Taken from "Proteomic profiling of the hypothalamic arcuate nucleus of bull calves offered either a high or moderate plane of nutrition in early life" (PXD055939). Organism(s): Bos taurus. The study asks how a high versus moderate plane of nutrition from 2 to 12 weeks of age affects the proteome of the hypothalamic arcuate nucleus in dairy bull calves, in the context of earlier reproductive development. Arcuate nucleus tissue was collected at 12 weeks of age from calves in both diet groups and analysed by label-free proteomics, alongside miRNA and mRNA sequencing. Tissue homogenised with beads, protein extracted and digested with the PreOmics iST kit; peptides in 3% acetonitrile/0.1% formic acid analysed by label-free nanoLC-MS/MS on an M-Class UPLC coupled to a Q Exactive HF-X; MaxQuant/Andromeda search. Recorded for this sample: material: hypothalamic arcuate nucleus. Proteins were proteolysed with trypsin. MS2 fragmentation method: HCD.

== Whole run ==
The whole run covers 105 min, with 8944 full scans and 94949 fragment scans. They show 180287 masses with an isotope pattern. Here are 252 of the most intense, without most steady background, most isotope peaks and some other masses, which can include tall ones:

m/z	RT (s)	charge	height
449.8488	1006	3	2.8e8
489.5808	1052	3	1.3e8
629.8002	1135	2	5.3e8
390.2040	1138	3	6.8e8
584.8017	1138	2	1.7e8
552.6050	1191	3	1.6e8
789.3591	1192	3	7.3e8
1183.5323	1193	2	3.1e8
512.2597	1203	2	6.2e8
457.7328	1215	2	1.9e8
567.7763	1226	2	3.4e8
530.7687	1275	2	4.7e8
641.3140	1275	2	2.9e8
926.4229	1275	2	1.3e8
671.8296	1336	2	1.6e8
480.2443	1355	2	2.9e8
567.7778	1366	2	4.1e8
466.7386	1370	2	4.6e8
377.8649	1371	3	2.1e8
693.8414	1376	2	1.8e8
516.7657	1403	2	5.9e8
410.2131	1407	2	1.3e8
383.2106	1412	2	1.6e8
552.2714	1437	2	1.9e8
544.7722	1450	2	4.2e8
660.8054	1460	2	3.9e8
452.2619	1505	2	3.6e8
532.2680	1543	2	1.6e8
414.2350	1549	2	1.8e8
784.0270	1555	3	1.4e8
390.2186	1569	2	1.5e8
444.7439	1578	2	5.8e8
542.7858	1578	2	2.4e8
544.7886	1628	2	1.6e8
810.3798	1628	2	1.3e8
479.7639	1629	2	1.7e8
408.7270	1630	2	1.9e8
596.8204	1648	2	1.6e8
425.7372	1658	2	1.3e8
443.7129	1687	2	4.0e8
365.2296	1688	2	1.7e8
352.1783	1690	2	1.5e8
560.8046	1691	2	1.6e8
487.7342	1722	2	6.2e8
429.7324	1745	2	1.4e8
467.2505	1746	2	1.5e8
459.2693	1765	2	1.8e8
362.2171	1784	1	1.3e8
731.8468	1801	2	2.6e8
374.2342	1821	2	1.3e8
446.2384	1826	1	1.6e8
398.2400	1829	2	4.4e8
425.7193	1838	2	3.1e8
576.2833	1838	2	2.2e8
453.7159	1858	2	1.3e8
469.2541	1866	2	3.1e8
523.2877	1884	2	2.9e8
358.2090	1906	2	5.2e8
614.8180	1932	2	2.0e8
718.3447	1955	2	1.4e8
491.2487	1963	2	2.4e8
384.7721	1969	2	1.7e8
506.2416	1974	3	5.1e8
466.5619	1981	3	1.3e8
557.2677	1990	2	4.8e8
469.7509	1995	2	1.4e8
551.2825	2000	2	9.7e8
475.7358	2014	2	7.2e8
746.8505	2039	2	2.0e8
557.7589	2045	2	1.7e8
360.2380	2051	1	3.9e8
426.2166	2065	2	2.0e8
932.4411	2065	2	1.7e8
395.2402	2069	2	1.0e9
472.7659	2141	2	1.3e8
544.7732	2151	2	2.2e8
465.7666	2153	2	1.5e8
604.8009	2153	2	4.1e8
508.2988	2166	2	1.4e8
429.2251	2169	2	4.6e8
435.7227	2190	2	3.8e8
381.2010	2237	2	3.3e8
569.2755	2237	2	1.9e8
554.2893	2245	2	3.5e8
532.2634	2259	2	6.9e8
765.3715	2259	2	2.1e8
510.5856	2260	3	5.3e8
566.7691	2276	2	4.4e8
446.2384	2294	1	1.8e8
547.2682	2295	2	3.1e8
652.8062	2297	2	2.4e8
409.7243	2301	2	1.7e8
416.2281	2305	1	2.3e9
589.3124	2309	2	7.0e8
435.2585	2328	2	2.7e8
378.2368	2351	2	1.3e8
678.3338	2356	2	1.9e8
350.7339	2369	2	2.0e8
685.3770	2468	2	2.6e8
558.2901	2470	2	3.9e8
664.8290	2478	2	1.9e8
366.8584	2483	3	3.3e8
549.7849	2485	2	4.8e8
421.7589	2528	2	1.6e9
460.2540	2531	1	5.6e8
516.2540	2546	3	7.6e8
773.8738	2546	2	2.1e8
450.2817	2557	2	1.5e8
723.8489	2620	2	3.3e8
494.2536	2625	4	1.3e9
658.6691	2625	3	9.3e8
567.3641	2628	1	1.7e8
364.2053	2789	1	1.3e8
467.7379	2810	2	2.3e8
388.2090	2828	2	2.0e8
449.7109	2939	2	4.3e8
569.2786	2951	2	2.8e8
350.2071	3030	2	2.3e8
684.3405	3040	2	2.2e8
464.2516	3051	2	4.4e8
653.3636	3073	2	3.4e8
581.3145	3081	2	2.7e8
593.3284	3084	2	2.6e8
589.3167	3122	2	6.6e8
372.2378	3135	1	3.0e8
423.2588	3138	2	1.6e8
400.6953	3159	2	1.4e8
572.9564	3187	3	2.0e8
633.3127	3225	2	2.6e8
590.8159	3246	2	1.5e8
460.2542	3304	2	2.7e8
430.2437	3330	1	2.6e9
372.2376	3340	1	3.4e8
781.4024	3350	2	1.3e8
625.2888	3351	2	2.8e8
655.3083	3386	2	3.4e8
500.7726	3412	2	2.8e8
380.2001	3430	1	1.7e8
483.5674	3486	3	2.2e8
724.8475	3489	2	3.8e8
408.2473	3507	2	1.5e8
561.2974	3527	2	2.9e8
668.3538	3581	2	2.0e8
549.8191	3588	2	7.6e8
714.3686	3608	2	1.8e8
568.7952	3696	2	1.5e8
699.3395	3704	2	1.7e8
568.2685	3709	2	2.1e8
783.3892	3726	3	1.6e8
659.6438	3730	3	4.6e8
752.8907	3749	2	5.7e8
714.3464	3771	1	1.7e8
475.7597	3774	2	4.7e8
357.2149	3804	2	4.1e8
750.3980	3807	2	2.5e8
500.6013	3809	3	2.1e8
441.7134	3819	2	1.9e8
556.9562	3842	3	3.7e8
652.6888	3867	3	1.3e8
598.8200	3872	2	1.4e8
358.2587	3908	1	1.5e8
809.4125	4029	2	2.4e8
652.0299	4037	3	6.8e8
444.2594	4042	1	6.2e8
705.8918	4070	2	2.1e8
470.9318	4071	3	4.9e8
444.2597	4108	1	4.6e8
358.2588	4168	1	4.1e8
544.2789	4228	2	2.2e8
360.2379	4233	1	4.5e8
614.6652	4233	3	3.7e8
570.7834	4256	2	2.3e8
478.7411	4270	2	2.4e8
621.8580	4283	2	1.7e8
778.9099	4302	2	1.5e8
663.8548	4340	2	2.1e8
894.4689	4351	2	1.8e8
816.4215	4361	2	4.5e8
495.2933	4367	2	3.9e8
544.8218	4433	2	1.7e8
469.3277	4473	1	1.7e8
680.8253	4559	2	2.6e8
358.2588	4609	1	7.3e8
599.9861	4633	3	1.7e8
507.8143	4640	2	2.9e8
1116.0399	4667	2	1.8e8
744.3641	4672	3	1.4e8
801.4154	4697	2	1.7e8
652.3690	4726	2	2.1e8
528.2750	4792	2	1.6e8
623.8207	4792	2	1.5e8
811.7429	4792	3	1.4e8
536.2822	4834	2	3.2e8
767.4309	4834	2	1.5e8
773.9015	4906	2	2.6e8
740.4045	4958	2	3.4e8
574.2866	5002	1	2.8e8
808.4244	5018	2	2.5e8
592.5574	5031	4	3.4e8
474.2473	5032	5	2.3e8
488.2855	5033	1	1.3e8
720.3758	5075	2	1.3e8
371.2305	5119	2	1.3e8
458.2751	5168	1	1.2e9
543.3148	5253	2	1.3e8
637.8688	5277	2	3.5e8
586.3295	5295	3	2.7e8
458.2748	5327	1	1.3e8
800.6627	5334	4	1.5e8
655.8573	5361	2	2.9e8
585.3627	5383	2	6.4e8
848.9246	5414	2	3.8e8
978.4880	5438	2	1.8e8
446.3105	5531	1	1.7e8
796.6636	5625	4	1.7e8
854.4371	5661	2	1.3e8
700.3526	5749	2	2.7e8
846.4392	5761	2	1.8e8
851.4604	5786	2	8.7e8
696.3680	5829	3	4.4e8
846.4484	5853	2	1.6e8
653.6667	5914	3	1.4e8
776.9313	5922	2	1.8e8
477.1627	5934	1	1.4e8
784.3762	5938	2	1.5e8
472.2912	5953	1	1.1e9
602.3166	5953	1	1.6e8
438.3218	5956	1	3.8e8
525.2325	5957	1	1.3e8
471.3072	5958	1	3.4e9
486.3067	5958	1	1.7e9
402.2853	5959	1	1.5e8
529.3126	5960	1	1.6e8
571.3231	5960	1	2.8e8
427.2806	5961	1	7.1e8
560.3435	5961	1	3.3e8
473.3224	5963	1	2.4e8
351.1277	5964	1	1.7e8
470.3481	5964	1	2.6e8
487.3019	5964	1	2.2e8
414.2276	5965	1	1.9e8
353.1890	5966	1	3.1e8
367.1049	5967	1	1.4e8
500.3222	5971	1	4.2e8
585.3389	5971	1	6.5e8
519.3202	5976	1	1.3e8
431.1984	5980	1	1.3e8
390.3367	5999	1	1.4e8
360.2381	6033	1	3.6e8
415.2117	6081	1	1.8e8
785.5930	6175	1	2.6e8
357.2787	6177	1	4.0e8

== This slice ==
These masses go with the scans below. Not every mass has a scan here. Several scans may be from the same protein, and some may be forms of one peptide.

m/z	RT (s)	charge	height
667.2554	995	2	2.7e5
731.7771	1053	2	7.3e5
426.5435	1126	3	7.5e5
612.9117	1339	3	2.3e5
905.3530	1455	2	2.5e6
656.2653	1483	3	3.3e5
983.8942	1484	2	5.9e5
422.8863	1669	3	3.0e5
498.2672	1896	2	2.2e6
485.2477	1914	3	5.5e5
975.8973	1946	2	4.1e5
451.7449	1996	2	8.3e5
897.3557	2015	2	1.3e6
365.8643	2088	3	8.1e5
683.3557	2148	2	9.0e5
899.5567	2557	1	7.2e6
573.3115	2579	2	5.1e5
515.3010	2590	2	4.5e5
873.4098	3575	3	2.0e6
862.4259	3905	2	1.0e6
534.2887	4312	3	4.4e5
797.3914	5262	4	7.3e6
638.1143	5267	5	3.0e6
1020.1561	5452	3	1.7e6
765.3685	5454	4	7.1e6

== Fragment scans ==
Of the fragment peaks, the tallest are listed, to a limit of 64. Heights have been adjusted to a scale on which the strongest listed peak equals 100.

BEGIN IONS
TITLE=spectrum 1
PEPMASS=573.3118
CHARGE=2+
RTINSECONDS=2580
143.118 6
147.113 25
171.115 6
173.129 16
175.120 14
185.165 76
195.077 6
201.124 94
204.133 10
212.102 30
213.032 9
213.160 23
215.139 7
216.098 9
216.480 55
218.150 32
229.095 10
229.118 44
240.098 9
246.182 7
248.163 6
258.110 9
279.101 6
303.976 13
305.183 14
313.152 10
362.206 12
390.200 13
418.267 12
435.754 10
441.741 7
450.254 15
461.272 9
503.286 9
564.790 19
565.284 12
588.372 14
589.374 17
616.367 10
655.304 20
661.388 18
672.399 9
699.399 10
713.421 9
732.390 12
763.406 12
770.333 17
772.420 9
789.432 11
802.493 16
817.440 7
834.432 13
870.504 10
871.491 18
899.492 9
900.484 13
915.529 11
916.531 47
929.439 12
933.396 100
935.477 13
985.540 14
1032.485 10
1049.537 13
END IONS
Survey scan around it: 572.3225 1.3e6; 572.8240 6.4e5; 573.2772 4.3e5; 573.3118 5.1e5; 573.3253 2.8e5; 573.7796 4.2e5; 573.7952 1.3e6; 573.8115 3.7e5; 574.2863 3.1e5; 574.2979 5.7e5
Fragment annotation:
y1 +K	147.113
y2 +T	248.163
y3 +N	362.206
y4 +V	461.272
y6 +SL	661.388
b2 +DL	229.118
y7-NH3	772.420
y8-H2O	899.492
y8-NH3	900.484
y8-H2O 2+	450.254
a2	201.124
precursor-NH3 2+	564.790
Interpretation: DLQQSLVNTK
Match confidence: 0.99
Source protein: A-kinase anchoring protein 9 (AKAP9, A0A3Q1MK49)
Looks chimeric with: VENGGVAVLTGK [z=2] - y2 204.133, y3 305.183, y4 418.267, y6 588.372, y10 915.529

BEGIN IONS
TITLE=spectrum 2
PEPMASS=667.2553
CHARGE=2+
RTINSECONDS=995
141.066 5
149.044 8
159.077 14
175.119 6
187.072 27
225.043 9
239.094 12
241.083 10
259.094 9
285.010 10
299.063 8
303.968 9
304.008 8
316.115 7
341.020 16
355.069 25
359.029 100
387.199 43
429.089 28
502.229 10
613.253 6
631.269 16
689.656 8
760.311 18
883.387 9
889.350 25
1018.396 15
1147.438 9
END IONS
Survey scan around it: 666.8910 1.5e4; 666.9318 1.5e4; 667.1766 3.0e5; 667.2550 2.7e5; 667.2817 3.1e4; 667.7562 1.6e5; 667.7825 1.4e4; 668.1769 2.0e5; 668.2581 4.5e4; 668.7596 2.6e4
Fragment annotation:
y1 +R	175.119
y3 +PD	387.199
y4 +D	502.229
y5 +E	631.269
y6 +E	760.311
y7 +E	889.350
y8 +E	1018.396
y9 +E	1147.438
b2 +GE	187.072
b3 +E	316.115
y5-H2O	613.253
a2	159.077
int. EE-H2O	241.083
int. EE	259.094
Interpretation: GEEEEEEDPDR
Match confidence: 0.99
Source protein: Chromogranin-A (CHGA, P05059)

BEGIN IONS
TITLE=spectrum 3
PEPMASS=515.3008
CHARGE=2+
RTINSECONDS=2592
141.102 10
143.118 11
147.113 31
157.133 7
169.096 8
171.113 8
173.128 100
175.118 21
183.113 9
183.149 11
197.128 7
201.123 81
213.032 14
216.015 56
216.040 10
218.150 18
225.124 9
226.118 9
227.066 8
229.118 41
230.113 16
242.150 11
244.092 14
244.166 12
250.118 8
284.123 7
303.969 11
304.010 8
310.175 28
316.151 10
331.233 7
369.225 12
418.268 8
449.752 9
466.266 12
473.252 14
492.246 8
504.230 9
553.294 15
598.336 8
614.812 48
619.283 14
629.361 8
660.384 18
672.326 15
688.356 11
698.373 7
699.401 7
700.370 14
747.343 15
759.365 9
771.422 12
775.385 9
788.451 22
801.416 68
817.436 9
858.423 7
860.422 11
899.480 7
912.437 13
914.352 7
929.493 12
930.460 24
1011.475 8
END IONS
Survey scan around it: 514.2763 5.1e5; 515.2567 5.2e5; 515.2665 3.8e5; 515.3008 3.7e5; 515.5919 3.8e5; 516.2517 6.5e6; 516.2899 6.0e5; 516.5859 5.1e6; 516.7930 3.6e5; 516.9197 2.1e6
Fragment annotation:
y1 +K	147.113
y3 +AL	331.233
y4 +S	418.268
y7 +QEL	788.451
b2 +LQ	242.150
y4-NH3 2+	201.123
y7-NH3	771.422
y8-NH3	899.480
y8-H2O 2+	449.752
b2-NH3	225.124
Interpretation: LQQELSALK
Match confidence: 0.98
Source protein: A-kinase anchoring protein 9 (AKAP9, A0A3Q1MK49)
Looks chimeric with: VETFSGVYK [z=2] - b2 229.118, y2 310.175, y4 466.266, y5 553.294, y6 700.370, y7 801.416, y8 930.460

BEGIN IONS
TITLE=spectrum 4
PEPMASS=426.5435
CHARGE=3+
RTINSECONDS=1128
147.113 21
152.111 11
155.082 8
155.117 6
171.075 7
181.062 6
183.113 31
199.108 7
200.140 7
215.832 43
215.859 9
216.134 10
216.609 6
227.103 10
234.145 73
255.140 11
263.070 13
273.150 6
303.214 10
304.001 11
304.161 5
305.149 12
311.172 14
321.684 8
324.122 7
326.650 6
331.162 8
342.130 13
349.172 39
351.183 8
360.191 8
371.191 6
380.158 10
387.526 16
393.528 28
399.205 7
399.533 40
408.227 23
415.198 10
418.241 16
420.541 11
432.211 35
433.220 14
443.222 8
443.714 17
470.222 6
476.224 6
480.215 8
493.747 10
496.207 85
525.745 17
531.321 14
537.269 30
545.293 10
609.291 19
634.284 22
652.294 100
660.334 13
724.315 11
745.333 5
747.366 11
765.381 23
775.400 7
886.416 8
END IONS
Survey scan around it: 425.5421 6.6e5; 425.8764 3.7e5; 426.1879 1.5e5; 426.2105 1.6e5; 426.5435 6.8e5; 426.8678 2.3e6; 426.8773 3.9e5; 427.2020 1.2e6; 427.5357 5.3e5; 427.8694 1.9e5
Fragment annotation:
y1 +K	147.113
y2 +R	303.214
y2 2+	152.111
y3 +D	418.241
y4 +L	531.321
y6 +DE	775.400
y8 2+ +M[Oxidation]Q	525.745
y5-H2O 2+	321.684
y7-NH3	886.416
y7-H2O 2+	443.222
y7-NH3 2+	443.714
y8-CH4SO 2+	493.747
b3-CH4SO	311.172
a2	200.140
precursor-H2O 3+	420.541
Interpretation: QVM[Oxidation]QDELDRK
Match confidence: 0.90
Source protein: Unconventional myosin-Va (MYO5A, A0AAA9TTE9)

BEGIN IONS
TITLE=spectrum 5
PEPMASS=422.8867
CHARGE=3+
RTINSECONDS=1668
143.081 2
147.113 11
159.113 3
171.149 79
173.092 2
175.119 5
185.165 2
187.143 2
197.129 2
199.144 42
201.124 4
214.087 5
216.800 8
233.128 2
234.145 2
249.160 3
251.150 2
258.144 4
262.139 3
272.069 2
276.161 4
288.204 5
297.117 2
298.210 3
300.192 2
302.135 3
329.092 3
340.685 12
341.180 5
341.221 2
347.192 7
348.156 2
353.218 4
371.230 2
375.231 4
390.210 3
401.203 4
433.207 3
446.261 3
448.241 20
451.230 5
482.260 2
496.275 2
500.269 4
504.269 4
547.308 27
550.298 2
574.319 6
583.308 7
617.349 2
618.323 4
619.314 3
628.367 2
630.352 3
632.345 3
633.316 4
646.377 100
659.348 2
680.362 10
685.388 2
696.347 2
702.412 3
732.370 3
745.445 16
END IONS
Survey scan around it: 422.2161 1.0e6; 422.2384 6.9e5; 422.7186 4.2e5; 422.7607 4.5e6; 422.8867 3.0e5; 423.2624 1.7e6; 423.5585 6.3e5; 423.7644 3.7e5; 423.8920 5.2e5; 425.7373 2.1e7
Fragment annotation:
y1 +R	175.119
y3 +EE	433.207
b4	451.230
Interpretation: ALHEAQLAEER
Match confidence: 0.90
Source protein: A-kinase anchoring protein 9 (AKAP9, A0A3Q1MK49)

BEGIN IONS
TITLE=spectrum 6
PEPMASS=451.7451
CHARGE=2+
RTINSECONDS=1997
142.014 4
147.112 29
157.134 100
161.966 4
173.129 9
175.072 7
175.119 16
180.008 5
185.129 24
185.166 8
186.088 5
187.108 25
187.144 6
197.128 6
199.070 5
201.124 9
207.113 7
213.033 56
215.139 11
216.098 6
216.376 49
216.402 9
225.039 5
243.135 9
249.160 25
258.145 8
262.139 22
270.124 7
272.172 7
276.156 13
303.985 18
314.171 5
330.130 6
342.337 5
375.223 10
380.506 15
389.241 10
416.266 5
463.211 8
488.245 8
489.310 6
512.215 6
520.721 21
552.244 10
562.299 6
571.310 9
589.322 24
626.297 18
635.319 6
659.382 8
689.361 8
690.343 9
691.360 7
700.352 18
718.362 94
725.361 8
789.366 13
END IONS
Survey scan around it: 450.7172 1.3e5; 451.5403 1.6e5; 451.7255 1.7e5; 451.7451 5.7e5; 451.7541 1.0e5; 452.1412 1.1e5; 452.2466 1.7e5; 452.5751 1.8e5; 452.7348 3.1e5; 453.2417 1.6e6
Fragment annotation:
y1 +K	147.112
y2 +E	276.156
y3 +L	389.241
y5 +AE	589.322
y6 +E	718.362
b2 +AI	185.129
b3 +E	314.171
y2-H2O	258.145
y5-H2O	571.310
y6-H2O	700.352
a2	157.134
int. EAE	330.130
Interpretation: AIEAELEK
Match confidence: 0.70
Source protein: Chromogranin-A (CHGA, P05059) (or a close relative), if the peptide is right

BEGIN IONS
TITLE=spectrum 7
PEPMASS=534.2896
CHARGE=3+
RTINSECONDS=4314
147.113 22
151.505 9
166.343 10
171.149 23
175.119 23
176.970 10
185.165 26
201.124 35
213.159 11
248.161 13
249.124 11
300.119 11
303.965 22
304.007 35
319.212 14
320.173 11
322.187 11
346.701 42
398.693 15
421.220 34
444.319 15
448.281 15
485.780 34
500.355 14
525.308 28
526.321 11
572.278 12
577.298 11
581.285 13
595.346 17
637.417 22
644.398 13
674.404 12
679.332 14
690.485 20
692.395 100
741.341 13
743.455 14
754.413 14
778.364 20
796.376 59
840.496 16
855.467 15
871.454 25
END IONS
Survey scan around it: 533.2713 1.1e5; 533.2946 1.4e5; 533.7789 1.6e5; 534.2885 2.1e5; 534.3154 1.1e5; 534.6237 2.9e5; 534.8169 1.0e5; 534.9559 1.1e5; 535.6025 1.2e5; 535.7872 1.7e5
Fragment annotation:
y1 +K	147.113
y2 +T	248.161
y4 +SI	448.281
y5 +F	595.346
y6 +P	692.395
y6 2+	346.701
b5	581.285
b7 +TN	796.376
b7 2+	398.693
b10 2+ +IPF	577.298
b7-H2O	778.364
int. AHI	322.187
Interpretation: VC[Carbamidomethyl]AHITNIPFSITK
Match confidence: 0.99
Source protein: RNA-binding protein 12 (RBM12, F1MND5)

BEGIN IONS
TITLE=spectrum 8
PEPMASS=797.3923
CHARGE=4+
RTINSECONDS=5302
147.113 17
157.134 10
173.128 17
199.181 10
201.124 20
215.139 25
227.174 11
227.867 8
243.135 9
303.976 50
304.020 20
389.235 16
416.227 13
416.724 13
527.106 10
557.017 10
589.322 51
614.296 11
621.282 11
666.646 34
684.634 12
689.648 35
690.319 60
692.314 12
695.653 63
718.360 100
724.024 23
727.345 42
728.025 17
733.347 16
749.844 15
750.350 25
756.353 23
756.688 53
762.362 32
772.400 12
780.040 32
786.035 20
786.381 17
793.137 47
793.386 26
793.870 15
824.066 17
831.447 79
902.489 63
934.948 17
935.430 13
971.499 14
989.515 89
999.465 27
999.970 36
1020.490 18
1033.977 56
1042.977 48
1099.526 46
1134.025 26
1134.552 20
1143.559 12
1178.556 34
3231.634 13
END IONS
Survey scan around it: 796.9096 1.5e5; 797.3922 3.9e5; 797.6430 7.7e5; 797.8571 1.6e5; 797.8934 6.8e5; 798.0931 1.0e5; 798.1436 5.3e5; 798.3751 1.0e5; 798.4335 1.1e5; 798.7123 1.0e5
Fragment annotation:
y1 +K	147.113
y3 +LE	389.235
y5 +AE	589.322
y6 +E	718.360
y7 +I	831.447
y7 2+	416.227
y8 +A	902.489
y9 +S	989.515
b13 2+	749.844
b16 2+ +QEL	934.948
b17 2+ +E	999.465
b17 3+	666.646
b18 2+ +S	1042.977
b18 3+	695.653
b19 2+ +L	1099.526
b19 3+	733.347
b20 3+ +S	762.362
b21 2+ +A	1178.556
b21 3+	786.035
y9-H2O	971.499
y14-NH3 2+	772.400
b18-H2O 2+	1033.977
b20-H2O 2+	1134.025
precursor-NH3 4+	793.137
int. SL-CO	173.128
int. SL	201.124
int. EL-CO	215.139
int. EL	243.135
b13 2+ M+1	750.350
precursor-NH3 4+ M+1	793.386
b17 2+ M+1	999.970
Interpretation: KEEEGSANRRPEDQELESLSAIEAELEK
Match confidence: 0.90
Source protein: Chromogranin-A (CHGA, P05059)

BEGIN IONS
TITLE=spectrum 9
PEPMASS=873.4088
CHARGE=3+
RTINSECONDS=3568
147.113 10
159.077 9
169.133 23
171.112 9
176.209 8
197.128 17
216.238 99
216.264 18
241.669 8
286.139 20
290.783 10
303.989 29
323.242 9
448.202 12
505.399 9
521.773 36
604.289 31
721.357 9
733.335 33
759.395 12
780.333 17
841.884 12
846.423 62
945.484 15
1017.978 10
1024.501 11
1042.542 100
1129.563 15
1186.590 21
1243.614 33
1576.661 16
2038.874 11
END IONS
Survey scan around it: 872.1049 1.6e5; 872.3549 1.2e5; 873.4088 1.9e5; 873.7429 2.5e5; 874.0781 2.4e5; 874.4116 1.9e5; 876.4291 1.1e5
Fragment annotation:
y1 +K	147.113
y4 +DDA	448.202
y6 +GV	604.289
y7 +E	733.335
y8 +I	846.423
y9 +V	945.484
y10 +P	1042.542
y10 2+	521.773
y11 +S	1129.563
y12 +G	1186.590
y13 +G	1243.614
b2 +LG	171.112
b3 +D	286.139
b15	1576.661
b15-NH3 2+	780.333
int. PV-CO	169.133
int. PV	197.128
Interpretation: LGDANNFHYTNQGGSPVIEGVDDAK
Match confidence: 0.99
Source protein: Unconventional myosin-Va (MYO5A, A0AAA9TTE9)

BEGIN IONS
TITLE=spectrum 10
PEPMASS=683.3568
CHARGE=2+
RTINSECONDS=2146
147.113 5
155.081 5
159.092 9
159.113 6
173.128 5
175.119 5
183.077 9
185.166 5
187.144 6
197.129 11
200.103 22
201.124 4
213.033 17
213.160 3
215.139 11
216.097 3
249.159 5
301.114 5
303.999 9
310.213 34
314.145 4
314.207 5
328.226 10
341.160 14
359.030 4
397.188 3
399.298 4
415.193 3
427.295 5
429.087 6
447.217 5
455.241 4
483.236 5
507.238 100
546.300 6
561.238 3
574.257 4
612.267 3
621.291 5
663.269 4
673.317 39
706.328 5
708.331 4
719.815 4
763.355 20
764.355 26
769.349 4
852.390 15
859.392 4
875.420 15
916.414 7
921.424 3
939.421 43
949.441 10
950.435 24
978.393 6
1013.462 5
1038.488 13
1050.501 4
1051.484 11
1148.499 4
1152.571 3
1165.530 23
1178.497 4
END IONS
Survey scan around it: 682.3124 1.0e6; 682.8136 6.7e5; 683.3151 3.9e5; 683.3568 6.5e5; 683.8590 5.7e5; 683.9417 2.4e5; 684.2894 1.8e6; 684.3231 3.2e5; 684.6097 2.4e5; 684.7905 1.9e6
Fragment annotation:
y1 +K	147.113
y7	621.291
y8 +S	708.331
y10 +SG	852.390
y11 +S	939.421
y12 +V	1038.488
b2 +IT	215.139
b3 +L	328.226
b4 +V	427.295
y2-NH3	201.124
y11-CH4SO	875.420
y11-H2O	921.424
b2-H2O	197.129
b3-H2O	310.213
a2	187.144
a4	399.298
int. SGA	216.097
int. TLV	314.207
Interpretation: ITLVSSGSGAM[Oxidation]GAAK
Match confidence: 0.99
Source protein: Flotillin-1 (FLOT1, Q08DN8)
Looks chimeric with: AQNTWGC[Carbamidomethyl]GNSLR [z=2] - y1 175.119, b2 200.103, b3 314.145, b4 415.193, y5 546.300, y6 706.328, y7 763.355

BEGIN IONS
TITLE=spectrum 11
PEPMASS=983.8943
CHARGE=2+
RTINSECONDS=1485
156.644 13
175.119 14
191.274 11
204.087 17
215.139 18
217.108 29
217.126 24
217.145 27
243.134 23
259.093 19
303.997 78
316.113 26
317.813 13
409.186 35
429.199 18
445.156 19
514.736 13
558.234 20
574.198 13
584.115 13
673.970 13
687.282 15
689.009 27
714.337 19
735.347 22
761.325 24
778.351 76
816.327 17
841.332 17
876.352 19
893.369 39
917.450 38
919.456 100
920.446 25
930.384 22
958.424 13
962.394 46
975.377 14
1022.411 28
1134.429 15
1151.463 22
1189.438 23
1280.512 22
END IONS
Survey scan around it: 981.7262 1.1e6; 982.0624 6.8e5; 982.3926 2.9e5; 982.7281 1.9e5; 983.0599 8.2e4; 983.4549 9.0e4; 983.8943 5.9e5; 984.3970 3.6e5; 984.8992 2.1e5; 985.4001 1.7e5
Fragment annotation:
y1 +R	175.119
y3 +SM[Oxidation]	409.186
y6 +PDR[Deamidated]	778.351
y7 +D	893.369
y8 +E	1022.411
y9 +E	1151.463
y10 +E	1280.512
b2 +LE	243.134
b4 +GE	429.199
b5 +E	558.234
b6 +E	687.282
b7 +E	816.327
b10 +EED	1189.438
y6-NH3	761.325
y7-NH3	876.352
y8-CH4SO	958.424
y9-NH3	1134.429
a2	215.139
precursor-NH3 2+	975.377
int. EE	259.093
int. EGE	316.113
int. EGEE	445.156
Interpretation: LEGEEEEEEDPDR[Deamidated]SM[Oxidation]R
Match confidence: 0.85
Source protein: Chromogranin-A (CHGA, P05059)

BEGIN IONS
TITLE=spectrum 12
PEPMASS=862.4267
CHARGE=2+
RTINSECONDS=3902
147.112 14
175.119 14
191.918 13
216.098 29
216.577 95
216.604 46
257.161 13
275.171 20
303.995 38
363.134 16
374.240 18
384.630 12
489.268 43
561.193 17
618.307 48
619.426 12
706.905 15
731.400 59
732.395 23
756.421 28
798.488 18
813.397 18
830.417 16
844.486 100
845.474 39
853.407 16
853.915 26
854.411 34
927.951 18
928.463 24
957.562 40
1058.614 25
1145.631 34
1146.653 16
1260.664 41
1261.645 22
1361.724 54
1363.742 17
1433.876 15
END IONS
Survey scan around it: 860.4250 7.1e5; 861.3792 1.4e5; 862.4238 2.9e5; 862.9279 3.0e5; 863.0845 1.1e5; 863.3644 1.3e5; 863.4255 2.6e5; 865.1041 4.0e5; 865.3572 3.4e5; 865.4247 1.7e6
Fragment annotation:
y1 +K	147.112
y2 +Q	275.171
y3 +V	374.240
y4 +D	489.268
y5 +E	618.307
y6 +L	731.400
y7 +L	844.486
y8 +I	957.562
y9 +T	1058.614
y10 +S	1145.631
y11 +D	1260.664
y12 +T	1361.724
b2 +NT	216.098
b3 +M[Oxidation]	363.134
y2-H2O	257.161
b5-H2O	561.193
precursor-H2O 2+	853.407
precursor-NH3 2+	853.915
precursor-NH3 2+ M+1	854.411
Interpretation: NTM[Oxidation]TDSTILLEDVQK
Match confidence: 0.99
Source protein: Unconventional myosin-Va (MYO5A, A0AAA9TTE9)

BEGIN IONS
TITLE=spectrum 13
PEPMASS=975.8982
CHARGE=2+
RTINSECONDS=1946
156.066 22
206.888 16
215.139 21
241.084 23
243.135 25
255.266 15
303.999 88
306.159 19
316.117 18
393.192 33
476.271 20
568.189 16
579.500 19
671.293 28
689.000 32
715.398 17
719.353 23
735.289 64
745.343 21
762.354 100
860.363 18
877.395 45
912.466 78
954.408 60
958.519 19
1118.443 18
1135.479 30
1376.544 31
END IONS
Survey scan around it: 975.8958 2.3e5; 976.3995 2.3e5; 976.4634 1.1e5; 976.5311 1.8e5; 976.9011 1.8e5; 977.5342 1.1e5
Fragment annotation:
y2 +MR	306.159
y3 +S	393.192
y6 +PDR[Deamidated]	762.354
y7 +D	877.395
y9 +EE	1135.479
b2 +LE	243.135
y6-NH3	745.343
y7-NH3	860.363
y9-NH3	1118.443
y11-NH3	1376.544
a2	215.139
int. EGE	316.117
Interpretation: LEGEEEEEEDPDR[Deamidated]SMR
Match confidence: 0.35
Source protein: Chromogranin-A (CHGA, P05059), if the peptide is right

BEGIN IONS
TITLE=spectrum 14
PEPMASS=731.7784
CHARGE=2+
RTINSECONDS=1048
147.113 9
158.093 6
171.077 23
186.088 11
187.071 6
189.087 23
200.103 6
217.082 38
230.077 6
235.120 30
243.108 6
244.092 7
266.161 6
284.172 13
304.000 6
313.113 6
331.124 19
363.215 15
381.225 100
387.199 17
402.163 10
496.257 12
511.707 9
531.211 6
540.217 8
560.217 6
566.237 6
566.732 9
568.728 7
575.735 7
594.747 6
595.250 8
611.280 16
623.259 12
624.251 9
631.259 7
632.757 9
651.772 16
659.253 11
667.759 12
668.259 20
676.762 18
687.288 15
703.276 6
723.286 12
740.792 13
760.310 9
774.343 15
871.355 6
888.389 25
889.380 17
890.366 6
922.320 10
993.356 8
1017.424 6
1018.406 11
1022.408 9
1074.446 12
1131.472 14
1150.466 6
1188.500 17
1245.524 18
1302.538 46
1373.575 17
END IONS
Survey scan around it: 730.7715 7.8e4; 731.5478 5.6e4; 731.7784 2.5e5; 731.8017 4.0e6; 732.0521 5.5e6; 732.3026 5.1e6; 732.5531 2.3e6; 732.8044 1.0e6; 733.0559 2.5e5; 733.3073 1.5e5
Relative to scan 2, the neutral mass is about 129.05 Da heavier. Recurring here: scan 2's y3, y5, y6 and y8.
Fragment annotation:
y3 +PDR	387.199
y5 +ED	631.259
y6 +E	760.310
y8 +EE	1018.406
b2 +EG	187.071
y1-NH3	158.093
Interpretation: EGEEEEEEDPDR
Match confidence: 0.70
Source protein: Chromogranin-A (CHGA, P05059), if the peptide is right

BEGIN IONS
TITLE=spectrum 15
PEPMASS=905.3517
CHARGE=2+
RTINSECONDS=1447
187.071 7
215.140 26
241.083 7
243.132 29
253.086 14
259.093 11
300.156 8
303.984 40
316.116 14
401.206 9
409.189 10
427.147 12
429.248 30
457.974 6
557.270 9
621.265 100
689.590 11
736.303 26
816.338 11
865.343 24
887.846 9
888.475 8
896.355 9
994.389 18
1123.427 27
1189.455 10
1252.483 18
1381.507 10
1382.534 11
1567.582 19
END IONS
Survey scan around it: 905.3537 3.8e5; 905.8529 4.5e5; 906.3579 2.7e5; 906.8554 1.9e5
Compared with scan 11, the neutral mass is about 157.09 Da lighter. Recurring here: that scan's b2, b7 and b10. Moved by the same mass: that scan's y6 to 621.265 (y5 here), y8 to 865.343 (y7 here), y9 to 994.389 (y8 here), y10 to 1123.427 (y9 here).
Fragment annotation:
y2 +SM[Oxidation]	253.086
y3 +R	409.189
y5 +PD	621.265
y6 +D	736.303
y7 +E	865.343
y8 +E	994.389
y9 +E	1123.427
y10 +E	1252.483
y11 +E	1381.507
y13 +GE	1567.582
b2 +LE	243.132
b3 +G	300.156
b7	816.338
b10 +EED	1189.455
y5-CH4SO	557.270
a2	215.140
precursor-H2O 2+	896.355
int. EG	187.071
int. EE-H2O	241.083
int. EE	259.093
int. EGE	316.116
Interpretation: LEGEEEEEEDPDRSM[Oxidation]
Match confidence: 0.99
Source protein: Chromogranin-A (CHGA, P05059)

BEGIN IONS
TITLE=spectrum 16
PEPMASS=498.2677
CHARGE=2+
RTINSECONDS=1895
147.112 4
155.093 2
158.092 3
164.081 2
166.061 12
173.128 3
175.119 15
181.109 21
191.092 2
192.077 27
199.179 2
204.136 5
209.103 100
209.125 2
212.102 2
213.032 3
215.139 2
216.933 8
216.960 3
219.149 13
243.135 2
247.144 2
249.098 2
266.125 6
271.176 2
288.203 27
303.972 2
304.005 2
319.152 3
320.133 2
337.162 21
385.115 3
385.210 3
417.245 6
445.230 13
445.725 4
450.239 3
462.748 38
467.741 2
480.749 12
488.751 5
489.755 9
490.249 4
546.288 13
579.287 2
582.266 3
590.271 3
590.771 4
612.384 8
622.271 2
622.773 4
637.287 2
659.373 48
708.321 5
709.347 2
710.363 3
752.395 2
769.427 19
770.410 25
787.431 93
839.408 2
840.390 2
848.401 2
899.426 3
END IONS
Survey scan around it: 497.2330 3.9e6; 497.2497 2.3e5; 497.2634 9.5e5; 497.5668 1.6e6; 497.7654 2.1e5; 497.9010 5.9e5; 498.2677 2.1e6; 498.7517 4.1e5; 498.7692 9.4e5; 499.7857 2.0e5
Fragment annotation:
y1 +R	175.119
y2 +L	288.203
y3 +E	417.245
y4 +E	546.288
y5 +L	659.373
y6 +Q	787.431
y7 2+ +H	462.748
b2 +AH	209.103
b3 +Q	337.162
b5 +LE	579.287
y1-NH3	158.092
y2-NH3	271.176
y6-H2O	769.427
y6-NH3	770.410
y6-H2O 2+	385.210
b2-H2O	191.092
b3-H2O	319.152
b3-NH3	320.133
a2	181.109
precursor-NH3 2+	489.755
int. LE-CO	215.139
int. LE	243.135
int. HQ	266.125
Interpretation: AHQLEELR
Match confidence: 0.99
Source protein: Chromogranin-A (CHGA, P05059)

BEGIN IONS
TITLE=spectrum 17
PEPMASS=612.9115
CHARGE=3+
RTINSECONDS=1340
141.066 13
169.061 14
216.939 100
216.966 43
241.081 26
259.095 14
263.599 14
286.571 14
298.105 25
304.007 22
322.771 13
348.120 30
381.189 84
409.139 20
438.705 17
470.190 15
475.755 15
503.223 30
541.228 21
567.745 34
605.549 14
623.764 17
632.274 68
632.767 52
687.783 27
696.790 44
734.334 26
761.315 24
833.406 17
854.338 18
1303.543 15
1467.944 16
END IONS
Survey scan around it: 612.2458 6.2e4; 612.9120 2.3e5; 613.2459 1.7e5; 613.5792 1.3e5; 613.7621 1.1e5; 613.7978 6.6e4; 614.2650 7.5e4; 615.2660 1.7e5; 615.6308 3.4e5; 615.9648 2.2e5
Fragment annotation:
y6 2+	381.189
y7 2+ +D	438.705
y8 2+ +E	503.223
y9 2+ +E	567.745
y10 2+ +E	632.274
y11 2+ +E	696.790
y12 2+ +E	761.315
y14 2+ +GE	854.338
y10-NH3 2+	623.764
y11-H2O 2+	687.783
b2-H2O	169.061
b3-H2O	298.105
int. EE-H2O	241.081
int. EE	259.095
Interpretation: EGEEEEEEDPDRSMR
Match confidence: 0.99
Source protein: Chromogranin-A (CHGA, P05059)

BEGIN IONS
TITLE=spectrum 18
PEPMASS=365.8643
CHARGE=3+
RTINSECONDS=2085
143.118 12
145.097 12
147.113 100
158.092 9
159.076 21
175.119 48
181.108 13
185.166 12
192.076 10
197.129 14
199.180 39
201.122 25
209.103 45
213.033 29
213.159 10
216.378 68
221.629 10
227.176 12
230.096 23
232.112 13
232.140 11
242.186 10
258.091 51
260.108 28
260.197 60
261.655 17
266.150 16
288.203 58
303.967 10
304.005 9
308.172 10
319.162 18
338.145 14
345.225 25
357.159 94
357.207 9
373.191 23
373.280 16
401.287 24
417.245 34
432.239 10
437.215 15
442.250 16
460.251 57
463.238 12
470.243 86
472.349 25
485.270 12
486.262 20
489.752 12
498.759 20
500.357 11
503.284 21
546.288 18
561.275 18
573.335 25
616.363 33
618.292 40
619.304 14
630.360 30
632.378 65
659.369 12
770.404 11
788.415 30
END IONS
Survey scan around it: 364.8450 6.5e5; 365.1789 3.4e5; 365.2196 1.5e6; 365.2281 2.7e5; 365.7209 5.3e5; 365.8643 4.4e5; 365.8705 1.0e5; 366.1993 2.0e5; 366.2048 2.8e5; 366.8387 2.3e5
Against scan 16, the neutral mass is about 100.05 Da heavier. Shared peaks include scan 16's y1, y2, y3, y4 and y5. Shifted by that mass: scan 16's b3 to 437.215 (b4 here).
Fragment annotation:
y1 +R	175.119
y2 +L	288.203
y3 +E	417.245
y4 +E	546.288
y5 +L	659.369
y6 +Q[Deamidated]	788.415
y7 2+ +H	463.238
y8 2+ +A	498.759
b3 +VAH	308.172
b4 +Q[Deamidated]	437.215
y1-NH3	158.092
y6-H2O	770.404
y8-H2O 2+	489.752
a2	143.118
Interpretation: VAHQ[Deamidated]LEELR
Match confidence: 0.99
Source protein: Chromogranin-A (CHGA, P05059)

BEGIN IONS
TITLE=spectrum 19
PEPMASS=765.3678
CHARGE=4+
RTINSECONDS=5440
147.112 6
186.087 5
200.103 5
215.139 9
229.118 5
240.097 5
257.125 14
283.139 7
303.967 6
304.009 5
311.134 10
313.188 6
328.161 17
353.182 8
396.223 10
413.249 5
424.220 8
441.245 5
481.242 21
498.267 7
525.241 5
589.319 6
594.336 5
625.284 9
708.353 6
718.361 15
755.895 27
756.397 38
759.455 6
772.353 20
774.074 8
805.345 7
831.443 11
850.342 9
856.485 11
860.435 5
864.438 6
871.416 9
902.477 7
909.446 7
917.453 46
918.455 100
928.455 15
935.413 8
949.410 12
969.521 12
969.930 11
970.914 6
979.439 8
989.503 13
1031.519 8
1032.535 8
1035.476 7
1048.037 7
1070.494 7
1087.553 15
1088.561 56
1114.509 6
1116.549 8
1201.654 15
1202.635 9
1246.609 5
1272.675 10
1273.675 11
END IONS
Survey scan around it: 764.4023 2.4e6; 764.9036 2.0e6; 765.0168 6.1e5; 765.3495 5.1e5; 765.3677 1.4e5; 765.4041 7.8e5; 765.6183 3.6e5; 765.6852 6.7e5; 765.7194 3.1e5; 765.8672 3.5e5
Relative to scan 8, the neutral mass is about 128.10 Da lighter. Shared peaks include that scan's y1, y5, y6, y7, y8 and y9. Shifted by that mass, divided by the ion's charge: that scan's b17 2+ to 935.413 (b16 2+ here), b19 2+ to 1035.476 (b18 2+ here), b21 2+ to 1114.509 (b20 2+ here).
Fragment annotation:
y1 +K	147.112
y5	589.319
y6 +E	718.361
y7 +I	831.443
y8 +A	902.477
y9 +S	989.503
b16 2+	935.413
b18 2+ +SL	1035.476
b20 2+ +SA	1114.509
b25 3+	928.455
b14-H2O 2+	805.345
b17-H2O 2+	969.930
b19-NH3 2+	1070.494
Interpretation: EEEGSANRRPEDQELESLSAIEAELEK
Match confidence: 0.90
Source protein: Chromogranin-A (CHGA, P05059)
Looks chimeric with: QGAAIGIPYFTAYR [z=2] - b2 186.087, b3 257.125, b4 328.161, b5 441.245, b6 498.267, y7 917.453, y9 1087.553

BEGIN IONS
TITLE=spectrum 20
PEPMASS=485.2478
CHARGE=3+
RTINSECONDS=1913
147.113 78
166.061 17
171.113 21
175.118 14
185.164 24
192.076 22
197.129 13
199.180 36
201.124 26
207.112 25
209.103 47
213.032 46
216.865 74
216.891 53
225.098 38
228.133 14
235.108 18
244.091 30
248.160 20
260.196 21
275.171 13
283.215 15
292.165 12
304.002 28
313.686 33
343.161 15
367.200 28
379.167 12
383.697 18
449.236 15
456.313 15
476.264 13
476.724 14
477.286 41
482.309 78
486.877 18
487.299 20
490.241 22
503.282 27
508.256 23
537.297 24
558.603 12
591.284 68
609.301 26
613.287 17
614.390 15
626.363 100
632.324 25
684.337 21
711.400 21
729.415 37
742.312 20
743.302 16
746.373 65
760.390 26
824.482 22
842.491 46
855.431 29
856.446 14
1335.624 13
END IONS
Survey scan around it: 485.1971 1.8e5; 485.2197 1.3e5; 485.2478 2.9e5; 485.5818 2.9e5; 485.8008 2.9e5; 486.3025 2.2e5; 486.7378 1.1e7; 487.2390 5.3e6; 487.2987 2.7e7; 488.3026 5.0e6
Fragment annotation:
y1 +K	147.113
y2 +I	260.196
y4 +DQ	503.282
y5 +E	632.324
y6 +N	746.373
b2 +SH	225.098
b5 +PSV	508.256
b6 +T	609.301
b5-H2O	490.241
b6-H2O	591.284
int. VNE	343.161
Interpretation: SHPSVTVNEDQIK
Match confidence: 0.99
Source protein: A-kinase anchoring protein 9 (AKAP9, A0A3Q1MK49)

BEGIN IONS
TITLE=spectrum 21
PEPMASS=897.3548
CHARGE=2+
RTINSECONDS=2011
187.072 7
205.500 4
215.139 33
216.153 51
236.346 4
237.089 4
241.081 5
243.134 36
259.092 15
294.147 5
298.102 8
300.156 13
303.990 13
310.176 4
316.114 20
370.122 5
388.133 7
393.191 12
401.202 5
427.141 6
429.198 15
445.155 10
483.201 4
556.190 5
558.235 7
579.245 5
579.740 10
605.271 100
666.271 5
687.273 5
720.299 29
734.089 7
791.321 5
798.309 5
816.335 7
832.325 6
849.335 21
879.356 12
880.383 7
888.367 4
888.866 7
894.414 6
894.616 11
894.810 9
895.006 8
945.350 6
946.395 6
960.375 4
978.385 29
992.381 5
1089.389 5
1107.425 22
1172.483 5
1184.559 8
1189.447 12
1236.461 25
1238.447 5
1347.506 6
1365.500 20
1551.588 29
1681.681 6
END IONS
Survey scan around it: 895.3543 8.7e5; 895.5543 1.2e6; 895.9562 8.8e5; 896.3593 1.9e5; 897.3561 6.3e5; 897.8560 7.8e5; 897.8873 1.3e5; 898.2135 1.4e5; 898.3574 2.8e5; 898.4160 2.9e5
Relative to scan 15, the neutral mass is about 15.99 Da lighter. Shared peaks include scan 15's b2, b3, b7 and b10. Moved by the same mass: that scan's y2 to 237.089, y3 to 393.191, y5 to 605.271, y6 to 720.299, y7 to 849.335.
Fragment annotation:
y2 +SM	237.089
y3 +R	393.191
y5 +PD	605.271
y6 +D	720.299
y7 +E	849.335
y8 +E	978.385
y9 +E	1107.425
y10 +E	1236.461
y11 +E	1365.500
y13 +GE	1551.588
b2 +LE	243.134
b3 +G	300.156
b4 +E	429.198
b5 +E	558.235
b6 +E	687.273
b7 +E	816.335
b8 +E	945.350
b10 +ED	1189.447
y7-NH3	832.325
y8-H2O	960.375
y11-H2O	1347.506
b7-H2O	798.309
a2	215.139
a4	401.202
precursor-H2O 2+	888.367
int. EG	187.072
int. EE-H2O	241.081
int. EE	259.092
int. EGE-H2O	298.102
int. EGE	316.114
int. EEE-H2O	370.122
int. EEE	388.133
int. EGEE	445.155
precursor-H2O 2+ M+1	888.866
Interpretation: LEGEEEEEEDPDRSM
Match confidence: 0.99
Source protein: Chromogranin-A (CHGA, P05059)

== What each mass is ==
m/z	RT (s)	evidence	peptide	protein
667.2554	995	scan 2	GEEEEEEDPDR	CHGA
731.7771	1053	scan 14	EGEEEEEEDPDR (uncertain)	CHGA, if the peptide is right
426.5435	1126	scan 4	QVM[Oxidation]QDELDRK	MYO5A
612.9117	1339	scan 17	EGEEEEEEDPDRSMR	CHGA
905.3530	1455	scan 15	LEGEEEEEEDPDRSM[Oxidation]	CHGA
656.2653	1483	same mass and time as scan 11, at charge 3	LEGEEEEEEDPDR[Deamidated]SM[Oxidation]R	CHGA
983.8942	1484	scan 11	LEGEEEEEEDPDR[Deamidated]SM[Oxidation]R	CHGA
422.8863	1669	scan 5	ALHEAQLAEER	AKAP9
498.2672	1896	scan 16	AHQLEELR	CHGA
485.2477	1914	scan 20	SHPSVTVNEDQIK	AKAP9
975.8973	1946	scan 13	LEGEEEEEEDPDR[Deamidated]SMR (only a guess)	CHGA, if the peptide is right
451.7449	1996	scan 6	AIEAELEK (uncertain)	CHGA (or a close relative), if the peptide is right
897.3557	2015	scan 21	LEGEEEEEEDPDRSM	CHGA
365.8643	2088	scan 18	VAHQ[Deamidated]LEELR	CHGA
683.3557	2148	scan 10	ITLVSSGSGAM[Oxidation]GAAK	FLOT1
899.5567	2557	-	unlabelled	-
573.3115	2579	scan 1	DLQQSLVNTK	AKAP9
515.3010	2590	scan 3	LQQELSALK	AKAP9
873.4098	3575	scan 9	LGDANNFHYTNQGGSPVIEGVDDAK	MYO5A
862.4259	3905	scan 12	NTM[Oxidation]TDSTILLEDVQK	MYO5A
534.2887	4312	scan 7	VC[Carbamidomethyl]AHITNIPFSITK	RBM12
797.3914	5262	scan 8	KEEEGSANRRPEDQELESLSAIEAELEK	CHGA
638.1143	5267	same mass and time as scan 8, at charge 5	KEEEGSANRRPEDQELESLSAIEAELEK	CHGA
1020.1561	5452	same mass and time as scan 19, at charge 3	EEEGSANRRPEDQELESLSAIEAELEK	CHGA
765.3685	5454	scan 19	EEEGSANRRPEDQELESLSAIEAELEK	CHGA

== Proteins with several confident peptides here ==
- Scans 1, 3, 5 and 20: 4 peptides of A-kinase anchoring protein 9 (AKAP9, A0A3Q1MK49). These scans cover residues 630-642, 857-866, 1246-1254 and 3426-3436 of its 4049 residues.
- Scans 2, 8, 11, 15, 16, 17, 18, 19 and 21: 8 peptides of Chromogranin-A (CHGA, P05059). These scans cover residues 350-365 and 411-447 of its 449 residues. Scans 6, 13 and 14 may belong here too.
- Scans 4, 9 and 12: 3 peptides of Unconventional myosin-Va (MYO5A, A0AAA9TTE9). These scans cover residues 273-297, 1164-1173 and 1278-1292 of its 1846 residues.